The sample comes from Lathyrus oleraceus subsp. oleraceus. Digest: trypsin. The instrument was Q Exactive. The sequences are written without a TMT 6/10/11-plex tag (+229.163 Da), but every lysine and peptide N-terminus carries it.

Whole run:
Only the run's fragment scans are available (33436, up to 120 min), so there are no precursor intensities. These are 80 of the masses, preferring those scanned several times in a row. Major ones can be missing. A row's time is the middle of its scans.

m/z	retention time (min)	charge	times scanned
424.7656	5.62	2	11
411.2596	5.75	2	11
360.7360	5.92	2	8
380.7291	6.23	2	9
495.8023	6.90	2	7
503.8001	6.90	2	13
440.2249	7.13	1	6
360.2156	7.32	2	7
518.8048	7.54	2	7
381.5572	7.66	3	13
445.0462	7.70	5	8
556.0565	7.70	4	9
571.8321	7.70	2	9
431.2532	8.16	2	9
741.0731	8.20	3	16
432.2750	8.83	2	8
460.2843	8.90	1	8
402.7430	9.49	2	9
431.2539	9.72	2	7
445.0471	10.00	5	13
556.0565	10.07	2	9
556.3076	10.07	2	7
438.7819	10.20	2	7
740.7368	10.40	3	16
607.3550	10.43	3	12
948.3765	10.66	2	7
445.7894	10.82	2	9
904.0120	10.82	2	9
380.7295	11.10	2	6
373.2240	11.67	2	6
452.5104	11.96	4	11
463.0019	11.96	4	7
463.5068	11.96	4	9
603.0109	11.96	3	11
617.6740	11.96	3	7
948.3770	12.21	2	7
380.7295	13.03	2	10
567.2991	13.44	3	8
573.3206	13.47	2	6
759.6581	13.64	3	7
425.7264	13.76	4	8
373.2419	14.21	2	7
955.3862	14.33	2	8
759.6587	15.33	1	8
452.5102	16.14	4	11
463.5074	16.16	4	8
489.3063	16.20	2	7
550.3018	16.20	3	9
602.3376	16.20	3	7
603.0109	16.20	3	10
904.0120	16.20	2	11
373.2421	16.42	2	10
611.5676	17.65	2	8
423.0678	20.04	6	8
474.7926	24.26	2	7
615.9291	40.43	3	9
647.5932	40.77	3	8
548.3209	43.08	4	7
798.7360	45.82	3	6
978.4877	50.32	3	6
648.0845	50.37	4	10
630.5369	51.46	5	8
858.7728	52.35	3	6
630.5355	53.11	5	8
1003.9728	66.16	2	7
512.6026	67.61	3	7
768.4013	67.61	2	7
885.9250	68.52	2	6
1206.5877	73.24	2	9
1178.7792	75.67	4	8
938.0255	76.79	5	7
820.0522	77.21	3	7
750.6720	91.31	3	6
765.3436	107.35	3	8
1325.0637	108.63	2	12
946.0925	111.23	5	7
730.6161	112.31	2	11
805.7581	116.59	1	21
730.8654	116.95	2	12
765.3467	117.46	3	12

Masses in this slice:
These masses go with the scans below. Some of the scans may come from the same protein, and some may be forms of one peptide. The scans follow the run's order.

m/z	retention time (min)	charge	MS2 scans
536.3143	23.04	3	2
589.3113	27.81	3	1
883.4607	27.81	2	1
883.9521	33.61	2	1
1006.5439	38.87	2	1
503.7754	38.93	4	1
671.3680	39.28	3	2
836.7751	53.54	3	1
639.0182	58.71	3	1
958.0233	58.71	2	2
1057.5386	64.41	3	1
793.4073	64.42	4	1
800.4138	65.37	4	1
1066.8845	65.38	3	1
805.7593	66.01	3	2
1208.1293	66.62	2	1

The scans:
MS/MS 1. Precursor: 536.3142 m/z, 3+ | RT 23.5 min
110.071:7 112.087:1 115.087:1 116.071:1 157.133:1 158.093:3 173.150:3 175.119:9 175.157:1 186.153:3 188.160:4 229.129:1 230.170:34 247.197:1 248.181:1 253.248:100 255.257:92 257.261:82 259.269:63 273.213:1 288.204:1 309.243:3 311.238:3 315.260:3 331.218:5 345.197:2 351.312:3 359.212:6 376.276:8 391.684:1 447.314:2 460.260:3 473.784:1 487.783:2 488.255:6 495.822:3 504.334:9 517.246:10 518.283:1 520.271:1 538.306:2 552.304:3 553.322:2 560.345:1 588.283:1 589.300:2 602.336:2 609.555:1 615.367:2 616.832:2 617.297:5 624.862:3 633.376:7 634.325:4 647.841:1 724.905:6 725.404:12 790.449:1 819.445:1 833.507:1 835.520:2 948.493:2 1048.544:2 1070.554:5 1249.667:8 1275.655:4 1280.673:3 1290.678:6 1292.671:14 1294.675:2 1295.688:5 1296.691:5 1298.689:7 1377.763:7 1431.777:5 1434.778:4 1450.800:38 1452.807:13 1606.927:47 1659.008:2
Likeliest peptide: EEEKEGAK
Assignment confidence: 0.85
Next best: none of these (prob. 0.15)
Ion assignments: 376.276: y1+, 447.314: y2+, 504.334: y3+, 633.376: y4+, 495.822: y5++, 560.345: y6++, 624.862: y7++, 359.212: b1+, 488.255: b2+, 617.297: b3+, 487.783: b4++, 552.304: b5++, 615.367: y4-H2O+, 331.218: a1+, 460.260: a2+, 589.300: a3+, 1606.927: parent+, 230.170: whole tag

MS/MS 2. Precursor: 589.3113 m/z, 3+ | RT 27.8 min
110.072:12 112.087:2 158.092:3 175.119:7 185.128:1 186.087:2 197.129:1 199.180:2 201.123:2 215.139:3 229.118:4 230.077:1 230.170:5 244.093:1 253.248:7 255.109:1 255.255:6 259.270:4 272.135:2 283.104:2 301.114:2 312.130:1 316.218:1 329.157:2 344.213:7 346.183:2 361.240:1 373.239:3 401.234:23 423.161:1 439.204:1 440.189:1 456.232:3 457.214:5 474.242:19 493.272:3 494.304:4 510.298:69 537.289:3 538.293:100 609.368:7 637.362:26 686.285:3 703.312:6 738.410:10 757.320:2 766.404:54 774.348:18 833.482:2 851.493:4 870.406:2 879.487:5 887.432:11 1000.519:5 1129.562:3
Likeliest peptide: NGHVEIIANDQGNR
Assignment confidence: 0.99
Next best: none found
Ion assignments: 175.119: y1+, 346.183: y3+, 474.242: y4+, 703.312: y6+, 774.348: y7+, 887.432: y8+, 1000.519: y9+, 1129.562: y10+, 344.213: b1+, 401.234: b2+, 538.293: b3+, 637.362: b4+, 766.404: b5+, 879.487: b6+, 158.092: y1-NH3+, 272.135: y2-NH3+, 329.157: y3-NH3+, 456.232: y4-H2O+, 457.214: y4-NH3+, 686.285: y6-NH3+, 757.320: y7-NH3+, 870.406: y8-NH3+, 316.218: a1+, 373.239: a2+, 510.298: a3+, 609.368: a4+, 738.410: a5+, 851.493: a6+, 185.128: int(IA), 186.087: int(AN), 201.123: int(VE-CO), 229.118: int(VE), 230.077: int(ND), 244.093: int(DQ), 301.114: int(AND), 110.072: imm. H, 112.087: imm. R-NH3, 230.170: whole tag

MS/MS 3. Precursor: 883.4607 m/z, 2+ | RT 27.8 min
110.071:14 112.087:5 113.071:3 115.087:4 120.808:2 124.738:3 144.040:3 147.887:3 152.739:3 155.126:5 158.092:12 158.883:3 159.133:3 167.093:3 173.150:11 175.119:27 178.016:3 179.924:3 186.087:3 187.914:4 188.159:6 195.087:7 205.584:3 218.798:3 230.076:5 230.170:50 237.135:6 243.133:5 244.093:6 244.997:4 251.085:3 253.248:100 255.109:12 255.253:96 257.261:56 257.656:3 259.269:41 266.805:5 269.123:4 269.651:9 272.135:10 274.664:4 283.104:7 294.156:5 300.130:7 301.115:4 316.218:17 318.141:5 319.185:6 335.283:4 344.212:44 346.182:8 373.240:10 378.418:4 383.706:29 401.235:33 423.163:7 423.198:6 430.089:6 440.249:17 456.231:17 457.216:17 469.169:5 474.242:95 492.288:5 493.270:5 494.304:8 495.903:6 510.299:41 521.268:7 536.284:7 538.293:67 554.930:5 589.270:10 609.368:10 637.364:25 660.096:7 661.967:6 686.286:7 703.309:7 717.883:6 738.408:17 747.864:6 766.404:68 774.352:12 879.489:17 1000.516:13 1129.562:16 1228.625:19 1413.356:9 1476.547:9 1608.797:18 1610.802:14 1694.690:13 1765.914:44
The same neutral mass as scan 2, at another charge and at about the same time. Shared peaks include that scan's b6+, y1+, y3+, y4+, y6+, y7+, y9+ and y10+.
Likeliest peptide: NGHVEIIANDQGNR
Assignment confidence: 0.99
Next best: none found
Ion assignments: 175.119: y1+, 346.182: y3+, 474.242: y4+, 589.270: y5+, 703.309: y6+, 774.352: y7+, 1000.516: y9+, 1129.562: y10+, 1228.625: y11+, 344.212: b1+, 401.235: b2+, 538.293: b3+, 637.364: b4+, 766.404: b5+, 879.489: b6+, 158.092: y1-NH3+, 272.135: y2-NH3+, 456.231: y4-H2O+, 457.216: y4-NH3+, 686.286: y6-NH3+, 521.268: b3-NH3+, 316.218: a1+, 373.240: a2+, 510.299: a3+, 609.368: a4+, 738.408: a5+, 1765.914: parent+, 167.093: int(GH-CO), 186.087: int(AN), 195.087: int(GH), 230.076: int(ND), 237.135: int(HV), 243.133: int(EI), 244.093: int(DQ), 294.156: int(GHV), 300.130: int(QGN), 301.115: int(AND), 423.198: int(GHVE), 110.071: imm. H, 112.087: imm. R-NH3, 230.170: whole tag

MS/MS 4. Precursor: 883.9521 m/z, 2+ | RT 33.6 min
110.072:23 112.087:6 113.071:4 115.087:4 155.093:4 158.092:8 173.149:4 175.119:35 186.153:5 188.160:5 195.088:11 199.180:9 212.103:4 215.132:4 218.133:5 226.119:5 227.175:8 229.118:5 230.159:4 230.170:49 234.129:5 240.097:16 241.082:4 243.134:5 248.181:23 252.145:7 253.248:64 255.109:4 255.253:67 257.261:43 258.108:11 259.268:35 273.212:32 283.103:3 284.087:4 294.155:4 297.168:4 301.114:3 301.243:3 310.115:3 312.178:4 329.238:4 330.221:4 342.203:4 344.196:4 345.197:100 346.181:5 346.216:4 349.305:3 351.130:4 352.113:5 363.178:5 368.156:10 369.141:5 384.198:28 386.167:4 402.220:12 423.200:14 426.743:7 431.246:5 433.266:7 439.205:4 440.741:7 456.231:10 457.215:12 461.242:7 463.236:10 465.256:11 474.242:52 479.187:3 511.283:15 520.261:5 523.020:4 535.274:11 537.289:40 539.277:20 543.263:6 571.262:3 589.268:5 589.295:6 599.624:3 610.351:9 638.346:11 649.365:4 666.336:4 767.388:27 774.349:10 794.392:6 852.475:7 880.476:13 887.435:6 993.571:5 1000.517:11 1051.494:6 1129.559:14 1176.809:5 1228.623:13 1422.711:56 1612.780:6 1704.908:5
Relative to scan 2, the neutral mass is about 0.98 Da heavier. Recurring here: scan 2's y1+, y3+, y4+, y7+, y8+, y9+ and y10+. Moved by the same mass: scan 2's b1+ to 345.197, b2+ to 402.220, b3+ to 539.277, b4+ to 638.346, b5+ to 767.388.
Likeliest peptide: N(+0.98)GHVEIIANDQGNR
Assignment confidence: 0.99
Next best: none found
Ion assignments: 175.119: y1+, 346.181: y3+, 474.242: y4+, 589.268: y5+, 774.349: y7+, 887.435: y8+, 1000.517: y9+, 1129.559: y10+, 1228.623: y11+, 1422.711: y13+, 345.197: b1+, 402.220: b2+, 539.277: b3+, 638.346: b4+, 767.388: b5+, 880.476: b6+, 158.092: y1-NH3+, 456.231: y4-H2O+, 457.215: y4-NH3+, 571.262: y5-H2O+, 511.283: a3+, 610.351: a4+, 852.475: a6+, 294.155: int(GHV), 301.114: int(AND), 342.203: int(VEI), 423.200: int(GHVE), 110.072: imm. H, 112.087: imm. R-NH3, 230.170: whole tag

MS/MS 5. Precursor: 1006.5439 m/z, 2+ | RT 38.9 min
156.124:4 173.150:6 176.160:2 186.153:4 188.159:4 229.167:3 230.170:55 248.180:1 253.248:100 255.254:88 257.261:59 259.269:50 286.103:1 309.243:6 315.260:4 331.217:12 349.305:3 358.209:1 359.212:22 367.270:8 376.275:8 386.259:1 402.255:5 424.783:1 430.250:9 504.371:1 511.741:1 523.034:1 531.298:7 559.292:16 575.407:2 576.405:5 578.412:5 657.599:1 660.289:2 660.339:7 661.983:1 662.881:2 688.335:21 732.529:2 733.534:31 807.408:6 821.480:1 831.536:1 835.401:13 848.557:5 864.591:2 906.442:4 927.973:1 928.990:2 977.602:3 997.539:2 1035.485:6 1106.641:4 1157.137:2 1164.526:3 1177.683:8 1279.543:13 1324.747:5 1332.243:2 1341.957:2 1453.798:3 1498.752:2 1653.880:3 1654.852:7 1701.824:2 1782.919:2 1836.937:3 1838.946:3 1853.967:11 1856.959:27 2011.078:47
Likeliest peptide: EAEEFAEEDKK
Assignment confidence: 0.99
Next best: none found
Ion assignments: 376.275: y1+, 733.534: y2+, 848.557: y3+, 977.602: y4+, 1106.641: y5+, 1177.683: y6+, 1324.747: y7+, 662.881: y7++, 1453.798: y8+, 1653.880: y10+, 359.212: b1+, 430.250: b2+, 559.292: b3+, 688.335: b4+, 835.401: b5+, 906.442: b6+, 1035.485: b7+, 1164.526: b8+, 1279.543: b9+, 831.536: y3-NH3+, 331.217: a1+, 402.255: a2+, 531.298: a3+, 660.339: a4+, 807.408: a5+, 997.539: parent-H2O++, 230.170: whole tag

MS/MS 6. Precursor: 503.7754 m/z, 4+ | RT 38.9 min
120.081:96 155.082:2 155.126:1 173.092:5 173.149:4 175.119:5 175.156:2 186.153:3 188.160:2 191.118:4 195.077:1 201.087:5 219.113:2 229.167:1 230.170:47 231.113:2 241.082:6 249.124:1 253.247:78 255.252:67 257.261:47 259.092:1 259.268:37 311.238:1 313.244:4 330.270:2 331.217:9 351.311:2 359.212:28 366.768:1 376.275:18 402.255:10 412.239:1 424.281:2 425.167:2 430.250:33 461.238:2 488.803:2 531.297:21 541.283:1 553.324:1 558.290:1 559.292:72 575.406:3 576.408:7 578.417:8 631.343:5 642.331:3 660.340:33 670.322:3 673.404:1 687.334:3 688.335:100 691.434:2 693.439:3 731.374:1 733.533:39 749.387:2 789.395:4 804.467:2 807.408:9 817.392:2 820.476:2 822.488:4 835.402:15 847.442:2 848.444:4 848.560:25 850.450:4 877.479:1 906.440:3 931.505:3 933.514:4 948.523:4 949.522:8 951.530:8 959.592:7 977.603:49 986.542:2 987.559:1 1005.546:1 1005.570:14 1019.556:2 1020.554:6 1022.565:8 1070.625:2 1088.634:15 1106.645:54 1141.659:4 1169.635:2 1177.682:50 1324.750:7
The same neutral mass as scan 5, in a different charge state and at about the same time. Recurring here: that scan's b6+, y1+, y2+, y3+, y4+, y5+, y6+ and y7+.
Likeliest peptide: EAEEFAEEDKK
Assignment confidence: 0.99
Next best: none found
Ion assignments: 376.275: y1+, 733.533: y2+, 848.560: y3+, 977.603: y4+, 1106.645: y5+, 1177.682: y6+, 1324.750: y7+, 359.212: b1+, 430.250: b2+, 559.292: b3+, 688.335: b4+, 835.402: b5+, 906.440: b6+, 959.592: y4-H2O+, 1088.634: y5-H2O+, 412.239: b2-H2O+, 541.283: b3-H2O+, 670.322: b4-H2O+, 817.392: b5-H2O+, 331.217: a1+, 402.255: a2+, 531.297: a3+, 660.340: a4+, 807.408: a5+, 173.092: int(AE-CO), 191.118: int(FA-CO), 201.087: int(AE), 219.113: int(FA), 241.082: int(EE-H2O), 259.092: int(EE), 731.374: int(EEDK), 120.081: imm. F, 230.170: whole tag

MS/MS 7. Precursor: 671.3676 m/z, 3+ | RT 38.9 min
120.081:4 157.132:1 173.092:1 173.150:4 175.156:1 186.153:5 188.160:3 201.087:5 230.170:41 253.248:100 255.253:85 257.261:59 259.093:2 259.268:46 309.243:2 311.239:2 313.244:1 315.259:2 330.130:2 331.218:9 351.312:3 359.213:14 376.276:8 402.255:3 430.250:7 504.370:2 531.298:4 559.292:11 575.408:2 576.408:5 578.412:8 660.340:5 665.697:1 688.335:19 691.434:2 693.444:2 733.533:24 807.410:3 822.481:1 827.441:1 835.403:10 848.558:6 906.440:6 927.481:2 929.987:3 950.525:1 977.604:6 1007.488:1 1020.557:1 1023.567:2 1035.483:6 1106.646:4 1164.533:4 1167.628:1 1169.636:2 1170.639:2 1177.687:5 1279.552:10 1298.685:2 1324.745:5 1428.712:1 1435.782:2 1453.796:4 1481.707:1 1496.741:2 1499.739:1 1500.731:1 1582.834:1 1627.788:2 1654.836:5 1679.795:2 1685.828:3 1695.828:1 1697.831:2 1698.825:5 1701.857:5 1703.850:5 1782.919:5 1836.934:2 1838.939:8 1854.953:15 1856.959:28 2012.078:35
The same neutral mass as scan 5, at another charge and at about the same time. The peaks in common include that scan's y1+, y2+, y3+, y4+, y5+, y6+, y7+ and y8+.
Likeliest peptide: EAEEFAEEDKK
Assignment confidence: 0.99
Next best: none found
Ion assignments: 376.276: y1+, 733.533: y2+, 848.558: y3+, 977.604: y4+, 1106.646: y5+, 1177.687: y6+, 1324.745: y7+, 1453.796: y8+, 1582.834: y9+, 827.441: y10++, 359.213: b1+, 430.250: b2+, 559.292: b3+, 688.335: b4+, 835.403: b5+, 906.440: b6+, 1035.483: b7+, 1164.533: b8+, 1279.552: b9+, 1435.782: y8-H2O+, 331.218: a1+, 402.255: a2+, 531.298: a3+, 660.340: a4+, 807.410: a5+, 1007.488: a7+, 2012.078: parent+, 330.130: int(AEE), 120.081: imm. F, 230.170: whole tag

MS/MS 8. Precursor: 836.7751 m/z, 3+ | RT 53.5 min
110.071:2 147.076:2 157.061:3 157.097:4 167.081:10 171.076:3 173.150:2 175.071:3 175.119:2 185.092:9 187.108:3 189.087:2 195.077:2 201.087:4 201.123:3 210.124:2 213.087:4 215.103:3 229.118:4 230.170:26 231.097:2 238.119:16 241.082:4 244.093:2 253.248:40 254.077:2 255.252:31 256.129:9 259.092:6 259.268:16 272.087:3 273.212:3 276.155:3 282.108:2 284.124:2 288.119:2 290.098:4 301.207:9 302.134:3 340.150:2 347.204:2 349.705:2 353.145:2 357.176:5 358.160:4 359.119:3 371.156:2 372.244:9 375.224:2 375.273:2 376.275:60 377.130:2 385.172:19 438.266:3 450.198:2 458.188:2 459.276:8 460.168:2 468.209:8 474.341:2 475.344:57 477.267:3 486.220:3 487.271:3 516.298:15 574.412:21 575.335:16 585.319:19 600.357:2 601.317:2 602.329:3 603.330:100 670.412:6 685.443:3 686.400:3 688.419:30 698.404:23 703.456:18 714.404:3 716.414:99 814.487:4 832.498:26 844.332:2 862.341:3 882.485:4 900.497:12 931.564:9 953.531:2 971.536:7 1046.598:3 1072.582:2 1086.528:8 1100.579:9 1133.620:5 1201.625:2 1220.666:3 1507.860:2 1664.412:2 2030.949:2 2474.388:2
Likeliest peptide: AASGSIPSAETSSSDVEEVVK
Assignment confidence: 0.99
Next best: none found
Ion assignments: 376.275: y1+, 475.344: y2+, 574.412: y3+, 703.456: y4+, 832.498: y5+, 931.564: y6+, 1046.598: y7+, 1133.620: y8+, 1220.666: y9+, 301.207: b1+, 372.244: b2+, 459.276: b3+, 516.298: b4+, 603.330: b5+, 716.414: b6+, 900.497: b8+, 971.536: b9+, 1100.579: b10+, 1201.625: b11+, 685.443: y4-H2O+, 814.487: y5-H2O+, 585.319: b5-H2O+, 698.404: b6-H2O+, 882.485: b8-H2O+, 953.531: b9-H2O+, 273.212: a1+, 575.335: a5+, 688.419: a6+, 1072.582: a10+, 147.076: int(SS-CO), 157.061: int(SS-H2O), 157.097: int(PS-CO), 167.081: int(PS-H2O), 171.076: int(TS-H2O), 175.071: int(SS), 185.092: int(PS), 187.108: int(DV-CO), 189.087: int(TS), 201.087: int(AE), 201.123: int(SI), 213.087: int(ET-H2O), 215.103: int(DV), 229.118: int(VE), 231.097: int(ET), 238.119: int(PSA-H2O), 241.082: int(EE-H2O), 256.129: int(PSA), 259.092: int(EE), 272.087: int(SSD-H2O), 284.124: int(AET-H2O), 288.119: int(SAE), 290.098: int(SSD), 302.134: int(AET), 340.150: int(VEE-H2O), 358.160: int(VEE), 377.130: int(SSSD), 385.172: int(PSAE), 486.220: int(PSAET), 230.170: whole tag

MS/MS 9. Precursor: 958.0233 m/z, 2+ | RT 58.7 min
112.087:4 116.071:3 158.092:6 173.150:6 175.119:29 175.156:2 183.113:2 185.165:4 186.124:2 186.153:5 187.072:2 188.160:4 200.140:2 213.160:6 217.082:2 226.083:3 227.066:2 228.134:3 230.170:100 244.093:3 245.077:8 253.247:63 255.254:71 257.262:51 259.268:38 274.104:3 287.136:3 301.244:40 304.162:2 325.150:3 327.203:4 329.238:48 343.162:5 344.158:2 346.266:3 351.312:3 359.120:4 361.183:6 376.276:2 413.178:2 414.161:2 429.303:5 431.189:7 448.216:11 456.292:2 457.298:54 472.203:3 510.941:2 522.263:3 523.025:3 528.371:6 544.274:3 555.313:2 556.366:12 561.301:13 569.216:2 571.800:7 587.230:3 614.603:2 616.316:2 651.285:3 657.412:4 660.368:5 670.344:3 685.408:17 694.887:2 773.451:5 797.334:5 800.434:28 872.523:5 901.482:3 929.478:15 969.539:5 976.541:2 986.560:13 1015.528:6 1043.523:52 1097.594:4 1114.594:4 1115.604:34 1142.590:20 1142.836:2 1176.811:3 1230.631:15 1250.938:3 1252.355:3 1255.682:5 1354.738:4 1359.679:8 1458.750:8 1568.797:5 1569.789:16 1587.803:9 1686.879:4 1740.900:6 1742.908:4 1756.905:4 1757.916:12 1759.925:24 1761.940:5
Likeliest peptide: VQVEDENVLVISGER
Assignment confidence: 0.99
Next best: none found
Ion assignments: 175.119: y1+, 304.162: y2+, 361.183: y3+, 448.216: y4+, 561.301: y5+, 660.368: y6+, 773.451: y7+, 872.523: y8+, 986.560: y9+, 1115.604: y10+, 1230.631: y11+, 1359.679: y12+, 1458.750: y13+, 329.238: b1+, 457.298: b2+, 556.366: b3+, 685.408: b4+, 800.434: b5+, 929.478: b6+, 1043.523: b7+, 1142.590: b8+, 1255.682: b9+, 1354.738: b10+, 158.092: y1-NH3+, 287.136: y2-NH3+, 344.158: y3-NH3+, 431.189: y4-NH3+, 544.274: y5-NH3+, 969.539: y9-NH3+, 1097.594: y10-H2O+, 1568.797: y14-H2O+, 1569.789: y14-NH3+, 301.244: a1+, 429.303: a2+, 528.371: a3+, 657.412: a4+, 901.482: a6+, 1015.528: a7+, 1114.594: a8+, 185.165: int(VL-CO), 187.072: int(GE), 200.140: int(QV-CO), 213.160: int(VL), 217.082: int(ED-CO), 226.083: int(EN-H2O), 227.066: int(ED-H2O), 228.134: int(QV), 244.093: int(EN), 245.077: int(ED), 274.104: int(SGE), 325.150: int(ENV-H2O), 327.203: int(NVL), 343.162: int(ENV), 359.120: int(DEN), 472.203: int(QVED), 112.087: imm. R-NH3, 230.170: whole tag

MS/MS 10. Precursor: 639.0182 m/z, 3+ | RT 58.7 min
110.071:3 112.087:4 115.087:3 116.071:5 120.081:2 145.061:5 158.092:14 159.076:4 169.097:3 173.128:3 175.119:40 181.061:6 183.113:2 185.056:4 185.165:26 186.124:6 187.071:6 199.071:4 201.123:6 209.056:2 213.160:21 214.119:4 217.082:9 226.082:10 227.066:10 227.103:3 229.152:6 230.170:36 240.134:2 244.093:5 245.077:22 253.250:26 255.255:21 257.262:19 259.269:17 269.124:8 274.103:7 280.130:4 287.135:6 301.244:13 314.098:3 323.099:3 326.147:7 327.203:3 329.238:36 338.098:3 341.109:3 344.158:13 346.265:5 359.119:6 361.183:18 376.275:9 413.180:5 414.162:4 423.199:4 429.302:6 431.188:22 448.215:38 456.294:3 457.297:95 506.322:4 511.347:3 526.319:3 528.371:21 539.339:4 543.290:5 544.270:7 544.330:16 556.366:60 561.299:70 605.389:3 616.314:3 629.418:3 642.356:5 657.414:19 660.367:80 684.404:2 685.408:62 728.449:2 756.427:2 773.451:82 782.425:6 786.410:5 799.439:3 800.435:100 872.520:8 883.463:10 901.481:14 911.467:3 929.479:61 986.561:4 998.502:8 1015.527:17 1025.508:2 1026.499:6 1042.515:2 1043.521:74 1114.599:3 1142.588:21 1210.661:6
Same neutral mass as scan 9, in a different charge state and at about the same time. The peaks in common include that scan's y1+, y3+, y4+, y5+, y6+, y7+, y8+ and y9+.
Likeliest peptide: VQVEDENVLVISGER
Assignment confidence: 0.99
Next best: none found
Ion assignments: 175.119: y1+, 361.183: y3+, 448.215: y4+, 561.299: y5+, 660.367: y6+, 773.451: y7+, 872.520: y8+, 986.561: y9+, 329.238: b1+, 457.297: b2+, 556.366: b3+, 685.408: b4+, 800.435: b5+, 929.479: b6+, 1043.521: b7+, 1142.588: b8+, 158.092: y1-NH3+, 287.135: y2-NH3+, 344.158: y3-NH3+, 431.188: y4-NH3+, 543.290: y5-H2O+, 544.270: y5-NH3+, 642.356: y6-H2O+, 756.427: y7-NH3+, 539.339: b3-NH3+, 782.425: b5-H2O+, 911.467: b6-H2O+, 1025.508: b7-H2O+, 1026.499: b7-NH3+, 301.244: a1+, 429.302: a2+, 528.371: a3+, 657.414: a4+, 901.481: a6+, 1015.527: a7+, 1114.599: a8+, 145.061: int(SG), 159.076: int(GE-CO), 173.128: int(IS-CO), 183.113: int(IS-H2O), 185.165: int(VL-CO), 186.124: int(NV-CO), 187.071: int(GE), 201.123: int(IS), 213.160: int(VL), 214.119: int(NV), 217.082: int(ED-CO), 226.082: int(EN-H2O), 227.066: int(ED-H2O), 244.093: int(EN), 245.077: int(ED), 274.103: int(SGE), 327.203: int(NVL), 341.109: int(DEN-H2O), 359.119: int(DEN), 112.087: imm. R-NH3, 230.170: whole tag

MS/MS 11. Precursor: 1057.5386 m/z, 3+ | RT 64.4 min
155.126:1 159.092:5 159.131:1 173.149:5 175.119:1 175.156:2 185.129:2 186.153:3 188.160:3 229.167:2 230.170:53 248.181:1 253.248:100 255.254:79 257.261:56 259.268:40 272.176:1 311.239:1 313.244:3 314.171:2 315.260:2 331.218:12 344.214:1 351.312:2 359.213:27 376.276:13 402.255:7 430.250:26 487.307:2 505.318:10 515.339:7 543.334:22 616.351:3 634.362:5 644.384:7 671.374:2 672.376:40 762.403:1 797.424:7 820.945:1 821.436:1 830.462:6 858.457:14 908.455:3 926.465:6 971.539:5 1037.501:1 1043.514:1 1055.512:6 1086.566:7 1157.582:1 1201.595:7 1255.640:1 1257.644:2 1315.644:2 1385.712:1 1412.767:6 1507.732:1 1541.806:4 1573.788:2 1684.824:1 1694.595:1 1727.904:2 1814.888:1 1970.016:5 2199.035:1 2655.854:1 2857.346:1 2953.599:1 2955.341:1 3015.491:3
Likeliest peptide: EALEWLDDNQSVEKEEYEEK
Assignment confidence: 0.99
Next best: none found
Ion assignments: 376.276: y1+, 505.318: y2+, 634.362: y3+, 797.424: y4+, 926.465: y5+, 1055.512: y6+, 1412.767: y7+, 1541.806: y8+, 820.945: y9++, 1727.904: y10+, 1970.016: y12+, 359.213: b1+, 430.250: b2+, 543.334: b3+, 672.376: b4+, 858.457: b5+, 971.539: b6+, 1086.566: b7+, 1201.595: b8+, 1315.644: b9+, 487.307: y2-H2O+, 616.351: y3-H2O+, 908.455: y5-H2O+, 1037.501: y6-H2O+, 762.403: y8-H2O++, 331.218: a1+, 402.255: a2+, 515.339: a3+, 644.384: a4+, 830.462: a5+, 314.171: int(ALE), 159.092: imm. W, 230.170: whole tag

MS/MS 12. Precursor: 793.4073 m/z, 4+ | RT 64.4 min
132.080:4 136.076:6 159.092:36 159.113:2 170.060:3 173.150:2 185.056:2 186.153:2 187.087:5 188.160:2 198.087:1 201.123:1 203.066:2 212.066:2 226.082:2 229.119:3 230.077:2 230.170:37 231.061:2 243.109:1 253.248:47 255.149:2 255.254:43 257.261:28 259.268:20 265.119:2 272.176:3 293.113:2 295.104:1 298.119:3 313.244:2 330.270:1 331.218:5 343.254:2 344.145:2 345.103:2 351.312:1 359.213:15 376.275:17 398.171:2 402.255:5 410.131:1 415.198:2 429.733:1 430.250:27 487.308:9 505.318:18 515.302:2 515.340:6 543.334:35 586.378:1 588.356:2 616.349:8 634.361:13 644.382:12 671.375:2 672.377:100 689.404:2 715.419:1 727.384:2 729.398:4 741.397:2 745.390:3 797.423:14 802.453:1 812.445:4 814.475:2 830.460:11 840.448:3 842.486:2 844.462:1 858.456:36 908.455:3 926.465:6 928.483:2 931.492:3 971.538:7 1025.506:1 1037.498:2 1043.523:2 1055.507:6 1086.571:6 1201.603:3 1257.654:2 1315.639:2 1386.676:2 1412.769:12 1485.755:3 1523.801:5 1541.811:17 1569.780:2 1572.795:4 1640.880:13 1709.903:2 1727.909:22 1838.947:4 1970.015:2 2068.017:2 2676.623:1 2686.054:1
The same neutral mass as scan 11, in a different charge state and at about the same time. Shared peaks include scan 11's y3+, y4+, y5+, y6+, y7+, y8+, y10+ and y12+.
Likeliest peptide: EALEWLDDNQSVEKEEYEEK
Assignment confidence: 0.99
Next best: none found
Ion assignments: 376.275: y1+, 505.318: y2+, 634.361: y3+, 797.423: y4+, 926.465: y5+, 1055.507: y6+, 1412.769: y7+, 1541.811: y8+, 1640.880: y9+, 1727.909: y10+, 928.483: y11++, 1970.015: y12+, 359.213: b1+, 430.250: b2+, 543.334: b3+, 672.377: b4+, 858.456: b5+, 971.538: b6+, 1086.571: b7+, 1201.603: b8+, 1315.639: b9+, 487.308: y2-H2O+, 616.349: y3-H2O+, 908.455: y5-H2O+, 1037.498: y6-H2O+, 1523.801: y8-H2O+, 1709.903: y10-H2O+, 1838.947: y11-NH3+, 2068.017: y13-NH3+, 840.448: b5-H2O+, 331.218: a1+, 402.255: a2+, 515.340: a3+, 644.382: a4+, 830.460: a5+, 201.123: int(LD-CO), 203.066: int(DD-CO), 229.119: int(LD), 230.077: int(DN), 231.061: int(DD), 243.109: int(NQ), 265.119: int(EY-CO), 293.113: int(EY), 344.145: int(LDD), 345.103: int(DDN), 415.198: int(WLD), 586.378: int(VEK), 715.419: int(VEKE), 745.390: int(EKEE), 136.076: imm. Y, 159.092: imm. W, 230.170: whole tag

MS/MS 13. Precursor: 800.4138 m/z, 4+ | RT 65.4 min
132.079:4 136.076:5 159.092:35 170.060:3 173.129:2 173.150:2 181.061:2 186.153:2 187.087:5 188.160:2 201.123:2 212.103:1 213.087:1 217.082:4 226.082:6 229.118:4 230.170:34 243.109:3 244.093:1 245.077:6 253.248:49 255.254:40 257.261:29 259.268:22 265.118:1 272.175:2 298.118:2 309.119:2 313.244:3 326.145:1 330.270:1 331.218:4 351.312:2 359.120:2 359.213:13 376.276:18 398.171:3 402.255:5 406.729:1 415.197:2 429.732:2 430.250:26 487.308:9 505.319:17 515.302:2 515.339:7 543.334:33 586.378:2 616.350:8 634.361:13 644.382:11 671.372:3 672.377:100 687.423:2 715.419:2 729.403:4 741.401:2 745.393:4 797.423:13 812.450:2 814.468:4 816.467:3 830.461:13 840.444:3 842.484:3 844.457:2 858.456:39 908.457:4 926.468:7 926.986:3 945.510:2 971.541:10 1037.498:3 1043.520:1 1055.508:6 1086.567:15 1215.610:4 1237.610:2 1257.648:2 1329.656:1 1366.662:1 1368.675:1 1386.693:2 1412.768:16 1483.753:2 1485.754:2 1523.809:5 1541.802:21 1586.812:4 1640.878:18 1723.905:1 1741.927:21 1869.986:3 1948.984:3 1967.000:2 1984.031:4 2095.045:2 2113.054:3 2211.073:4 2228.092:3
Likeliest peptide: EALEWLDENQTVEKEEYEEK
Assignment confidence: 0.99
Next best: none found
Ion assignments: 376.276: y1+, 505.319: y2+, 634.361: y3+, 797.423: y4+, 926.468: y5+, 1055.508: y6+, 1412.768: y7+, 1541.802: y8+, 1640.878: y9+, 1741.927: y10+, 1869.986: y11+, 1984.031: y12+, 2113.054: y13+, 2228.092: y14+, 359.213: b1+, 430.250: b2+, 543.334: b3+, 672.377: b4+, 858.456: b5+, 971.541: b6+, 1086.567: b7+, 1215.610: b8+, 1329.656: b9+, 487.308: y2-H2O+, 616.350: y3-H2O+, 908.457: y5-H2O+, 1037.498: y6-H2O+, 1523.809: y8-H2O+, 1723.905: y10-H2O+, 926.986: y11-NH3++, 1967.000: y12-NH3+, 2095.045: y13-H2O+, 2211.073: y14-NH3+, 840.444: b5-H2O+, 331.218: a1+, 402.255: a2+, 515.339: a3+, 644.382: a4+, 830.461: a5+, 173.129: int(TV-CO), 201.123: int(TV), 217.082: int(DE-CO), 226.082: int(EN-H2O), 229.118: int(LD), 243.109: int(NQ), 244.093: int(EN), 245.077: int(DE), 359.120: int(DEN), 415.197: int(WLD), 586.378: int(VEK), 687.423: int(TVEK), 715.419: int(VEKE), 745.393: int(EKEE), 136.076: imm. Y, 159.092: imm. W, 230.170: whole tag

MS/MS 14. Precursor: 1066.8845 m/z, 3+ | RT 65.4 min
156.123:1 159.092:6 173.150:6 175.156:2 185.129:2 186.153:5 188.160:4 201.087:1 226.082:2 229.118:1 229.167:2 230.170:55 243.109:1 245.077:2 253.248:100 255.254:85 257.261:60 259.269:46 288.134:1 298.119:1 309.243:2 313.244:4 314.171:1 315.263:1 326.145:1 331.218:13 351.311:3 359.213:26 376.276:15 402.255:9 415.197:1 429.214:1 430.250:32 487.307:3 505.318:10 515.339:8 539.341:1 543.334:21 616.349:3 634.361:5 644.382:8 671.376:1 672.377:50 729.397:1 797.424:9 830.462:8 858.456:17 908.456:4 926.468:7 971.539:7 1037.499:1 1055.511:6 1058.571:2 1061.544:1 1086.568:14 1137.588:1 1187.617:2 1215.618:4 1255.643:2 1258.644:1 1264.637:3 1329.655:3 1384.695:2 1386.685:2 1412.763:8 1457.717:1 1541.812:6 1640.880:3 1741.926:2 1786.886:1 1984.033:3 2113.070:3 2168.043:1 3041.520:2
Same neutral mass as scan 13, at another charge and at about the same time. Shared peaks include scan 13's y5+, y6+, y7+, y8+, y9+, y10+, y12+ and y13+.
Likeliest peptide: EALEWLDENQTVEKEEYEEK
Assignment confidence: 0.99
Next best: none found
Ion assignments: 376.276: y1+, 505.318: y2+, 634.361: y3+, 797.424: y4+, 926.468: y5+, 1055.511: y6+, 1412.763: y7+, 1541.812: y8+, 1640.880: y9+, 1741.926: y10+, 1984.033: y12+, 2113.070: y13+, 359.213: b1+, 430.250: b2+, 543.334: b3+, 672.377: b4+, 858.456: b5+, 971.539: b6+, 1086.568: b7+, 1215.618: b8+, 1329.655: b9+, 1457.717: b10+, 487.307: y2-H2O+, 616.349: y3-H2O+, 908.456: y5-H2O+, 1037.499: y6-H2O+, 331.218: a1+, 402.255: a2+, 515.339: a3+, 644.382: a4+, 830.462: a5+, 1058.571: a7+, 1187.617: a8+, 185.129: int(AL), 229.118: int(LD), 243.109: int(NQ), 245.077: int(DE), 314.171: int(ALE), 415.197: int(WLD), 429.214: int(LEW), 159.092: imm. W, 230.170: whole tag

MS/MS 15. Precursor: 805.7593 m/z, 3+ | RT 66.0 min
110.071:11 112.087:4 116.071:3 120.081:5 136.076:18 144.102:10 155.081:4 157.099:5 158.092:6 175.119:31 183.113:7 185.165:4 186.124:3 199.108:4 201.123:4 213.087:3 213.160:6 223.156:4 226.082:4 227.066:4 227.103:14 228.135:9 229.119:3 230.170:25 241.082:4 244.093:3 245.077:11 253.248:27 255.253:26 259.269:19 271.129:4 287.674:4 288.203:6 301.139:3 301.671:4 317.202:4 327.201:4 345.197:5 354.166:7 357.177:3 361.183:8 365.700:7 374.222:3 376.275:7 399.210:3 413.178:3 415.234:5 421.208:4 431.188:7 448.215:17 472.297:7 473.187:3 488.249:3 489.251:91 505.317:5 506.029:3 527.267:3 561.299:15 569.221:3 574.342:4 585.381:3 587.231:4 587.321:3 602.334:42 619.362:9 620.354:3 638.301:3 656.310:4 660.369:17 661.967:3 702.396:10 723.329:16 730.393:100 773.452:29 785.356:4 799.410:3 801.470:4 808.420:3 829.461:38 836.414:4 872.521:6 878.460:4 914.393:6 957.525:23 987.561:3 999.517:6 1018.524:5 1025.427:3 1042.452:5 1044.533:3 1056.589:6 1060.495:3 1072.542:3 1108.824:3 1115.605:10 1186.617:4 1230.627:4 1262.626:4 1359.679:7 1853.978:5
Compared with scan 10, the neutral mass is about 500.22 Da heavier. The peaks in common include scan 10's y1+, y3+, y4+, y5+, y6+, y7+ and y8+. Shifted by that mass: that scan's b1+ to 829.461 (b6+ here), b2+ to 957.525 (b7+ here), b3+ to 1056.589 (b8+ here).
Likeliest peptide: SGDIQVQVEDENVLVISGER
Assignment confidence: 0.99
Next best: none found
Ion assignments: 175.119: y1+, 361.183: y3+, 448.215: y4+, 561.299: y5+, 660.369: y6+, 773.452: y7+, 872.521: y8+, 1115.605: y10+, 1230.627: y11+, 1359.679: y12+, 317.202: b1+, 374.222: b2+, 489.251: b3+, 602.334: b4+, 730.393: b5+, 829.461: b6+, 957.525: b7+, 1056.589: b8+, 158.092: y1-NH3+, 431.188: y4-NH3+, 574.342: a4+, 702.396: a5+, 801.470: a6+, 183.113: int(IS-H2O), 185.165: int(VL-CO), 201.123: int(IS), 213.160: int(VL), 226.082: int(EN-H2O), 227.066: int(ED-H2O), 228.135: int(QV), 229.119: int(DI), 244.093: int(EN), 245.077: int(ED), 327.201: int(VQV), 357.177: int(DIQ), 473.187: int(VEDE), 112.087: imm. R-NH3, 230.170: whole tag

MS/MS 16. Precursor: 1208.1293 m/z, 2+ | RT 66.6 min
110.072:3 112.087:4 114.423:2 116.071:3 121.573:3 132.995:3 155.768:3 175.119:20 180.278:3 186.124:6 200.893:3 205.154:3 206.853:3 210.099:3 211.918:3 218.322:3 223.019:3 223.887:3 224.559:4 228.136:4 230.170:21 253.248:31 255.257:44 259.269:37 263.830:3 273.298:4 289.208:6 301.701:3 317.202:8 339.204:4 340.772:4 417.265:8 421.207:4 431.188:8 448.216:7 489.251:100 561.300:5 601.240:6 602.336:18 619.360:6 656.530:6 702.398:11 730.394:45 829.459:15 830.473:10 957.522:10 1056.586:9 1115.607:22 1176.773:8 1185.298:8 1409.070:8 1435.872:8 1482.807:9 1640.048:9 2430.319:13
The same neutral mass as scan 15, at another charge. The peaks in common include scan 15's b5+, b6+, b7+, b8+, y1+, y4+, y5+ and y10+.
Likeliest peptide: SGDIQVQVEDENVLVISGER
Assignment confidence: 0.99
Next best: none found
Ion assignments: 175.119: y1+, 448.216: y4+, 561.300: y5+, 1115.607: y10+, 317.202: b1+, 489.251: b3+, 602.336: b4+, 730.394: b5+, 829.459: b6+, 957.522: b7+, 1056.586: b8+, 431.188: y4-NH3+, 289.208: a1+, 702.398: a5+, 228.136: int(QV), 112.087: imm. R-NH3, 230.170: whole tag

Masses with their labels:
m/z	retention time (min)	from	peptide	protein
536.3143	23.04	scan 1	EEEKEGAK	SHSP domain-containing protein (A0A9D4W3E6)
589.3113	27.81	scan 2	NGHVEIIANDQGNR	Luminal-binding protein 4 (A0A9D4ZUW7)
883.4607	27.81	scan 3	NGHVEIIANDQGNR	Luminal-binding protein 4 (A0A9D4ZUW7)
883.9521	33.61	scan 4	N(+0.98)GHVEIIANDQGNR	Luminal-binding protein 4 (A0A9D4ZUW7)
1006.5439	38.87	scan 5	EAEEFAEEDKK	Luminal-binding protein 4 (A0A9D4ZUW7)
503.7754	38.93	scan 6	EAEEFAEEDKK	Luminal-binding protein 4 (A0A9D4ZUW7)
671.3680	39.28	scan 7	EAEEFAEEDKK	Luminal-binding protein 4 (A0A9D4ZUW7)
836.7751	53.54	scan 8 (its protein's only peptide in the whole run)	AASGSIPSAETSSSDVEEVVK	Dual specificity protein phosphatase 4 (A0A9D5ABG6) (rests on one peptide)
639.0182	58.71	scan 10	VQVEDENVLVISGER	SHSP domain-containing protein (A0A9D4W3E6)
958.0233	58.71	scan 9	VQVEDENVLVISGER	SHSP domain-containing protein (A0A9D4W3E6)
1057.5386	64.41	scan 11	EALEWLDDNQSVEKEEYEEK	Luminal-binding protein 4 (A0A9D4ZUW7)
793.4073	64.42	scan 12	EALEWLDDNQSVEKEEYEEK	Luminal-binding protein 4 (A0A9D4ZUW7)
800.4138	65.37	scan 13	EALEWLDENQTVEKEEYEEK	a variant or close relative of Luminal-binding protein 4 (A0A9D4ZUW7)
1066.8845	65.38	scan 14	EALEWLDENQTVEKEEYEEK	a variant or close relative of Luminal-binding protein 4 (A0A9D4ZUW7)
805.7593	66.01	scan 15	SGDIQVQVEDENVLVISGER	SHSP domain-containing protein (A0A9D4W3E6)
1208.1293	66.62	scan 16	SGDIQVQVEDENVLVISGER	SHSP domain-containing protein (A0A9D4W3E6)

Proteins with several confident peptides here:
- Scans 1, 9, 10, 15 and 16: 3 peptides of SHSP domain-containing protein (KIW84_060603, A0A9D4W3E6). These scans cover residues 73-92 and 95-102 of its 160 residues.
- Scans 2, 3, 4, 5, 6, 7, 11, 12, 13 and 14: 4 peptides of Luminal-binding protein 4 (KIW84_070677, A0A9D4ZUW7) or of its close relatives.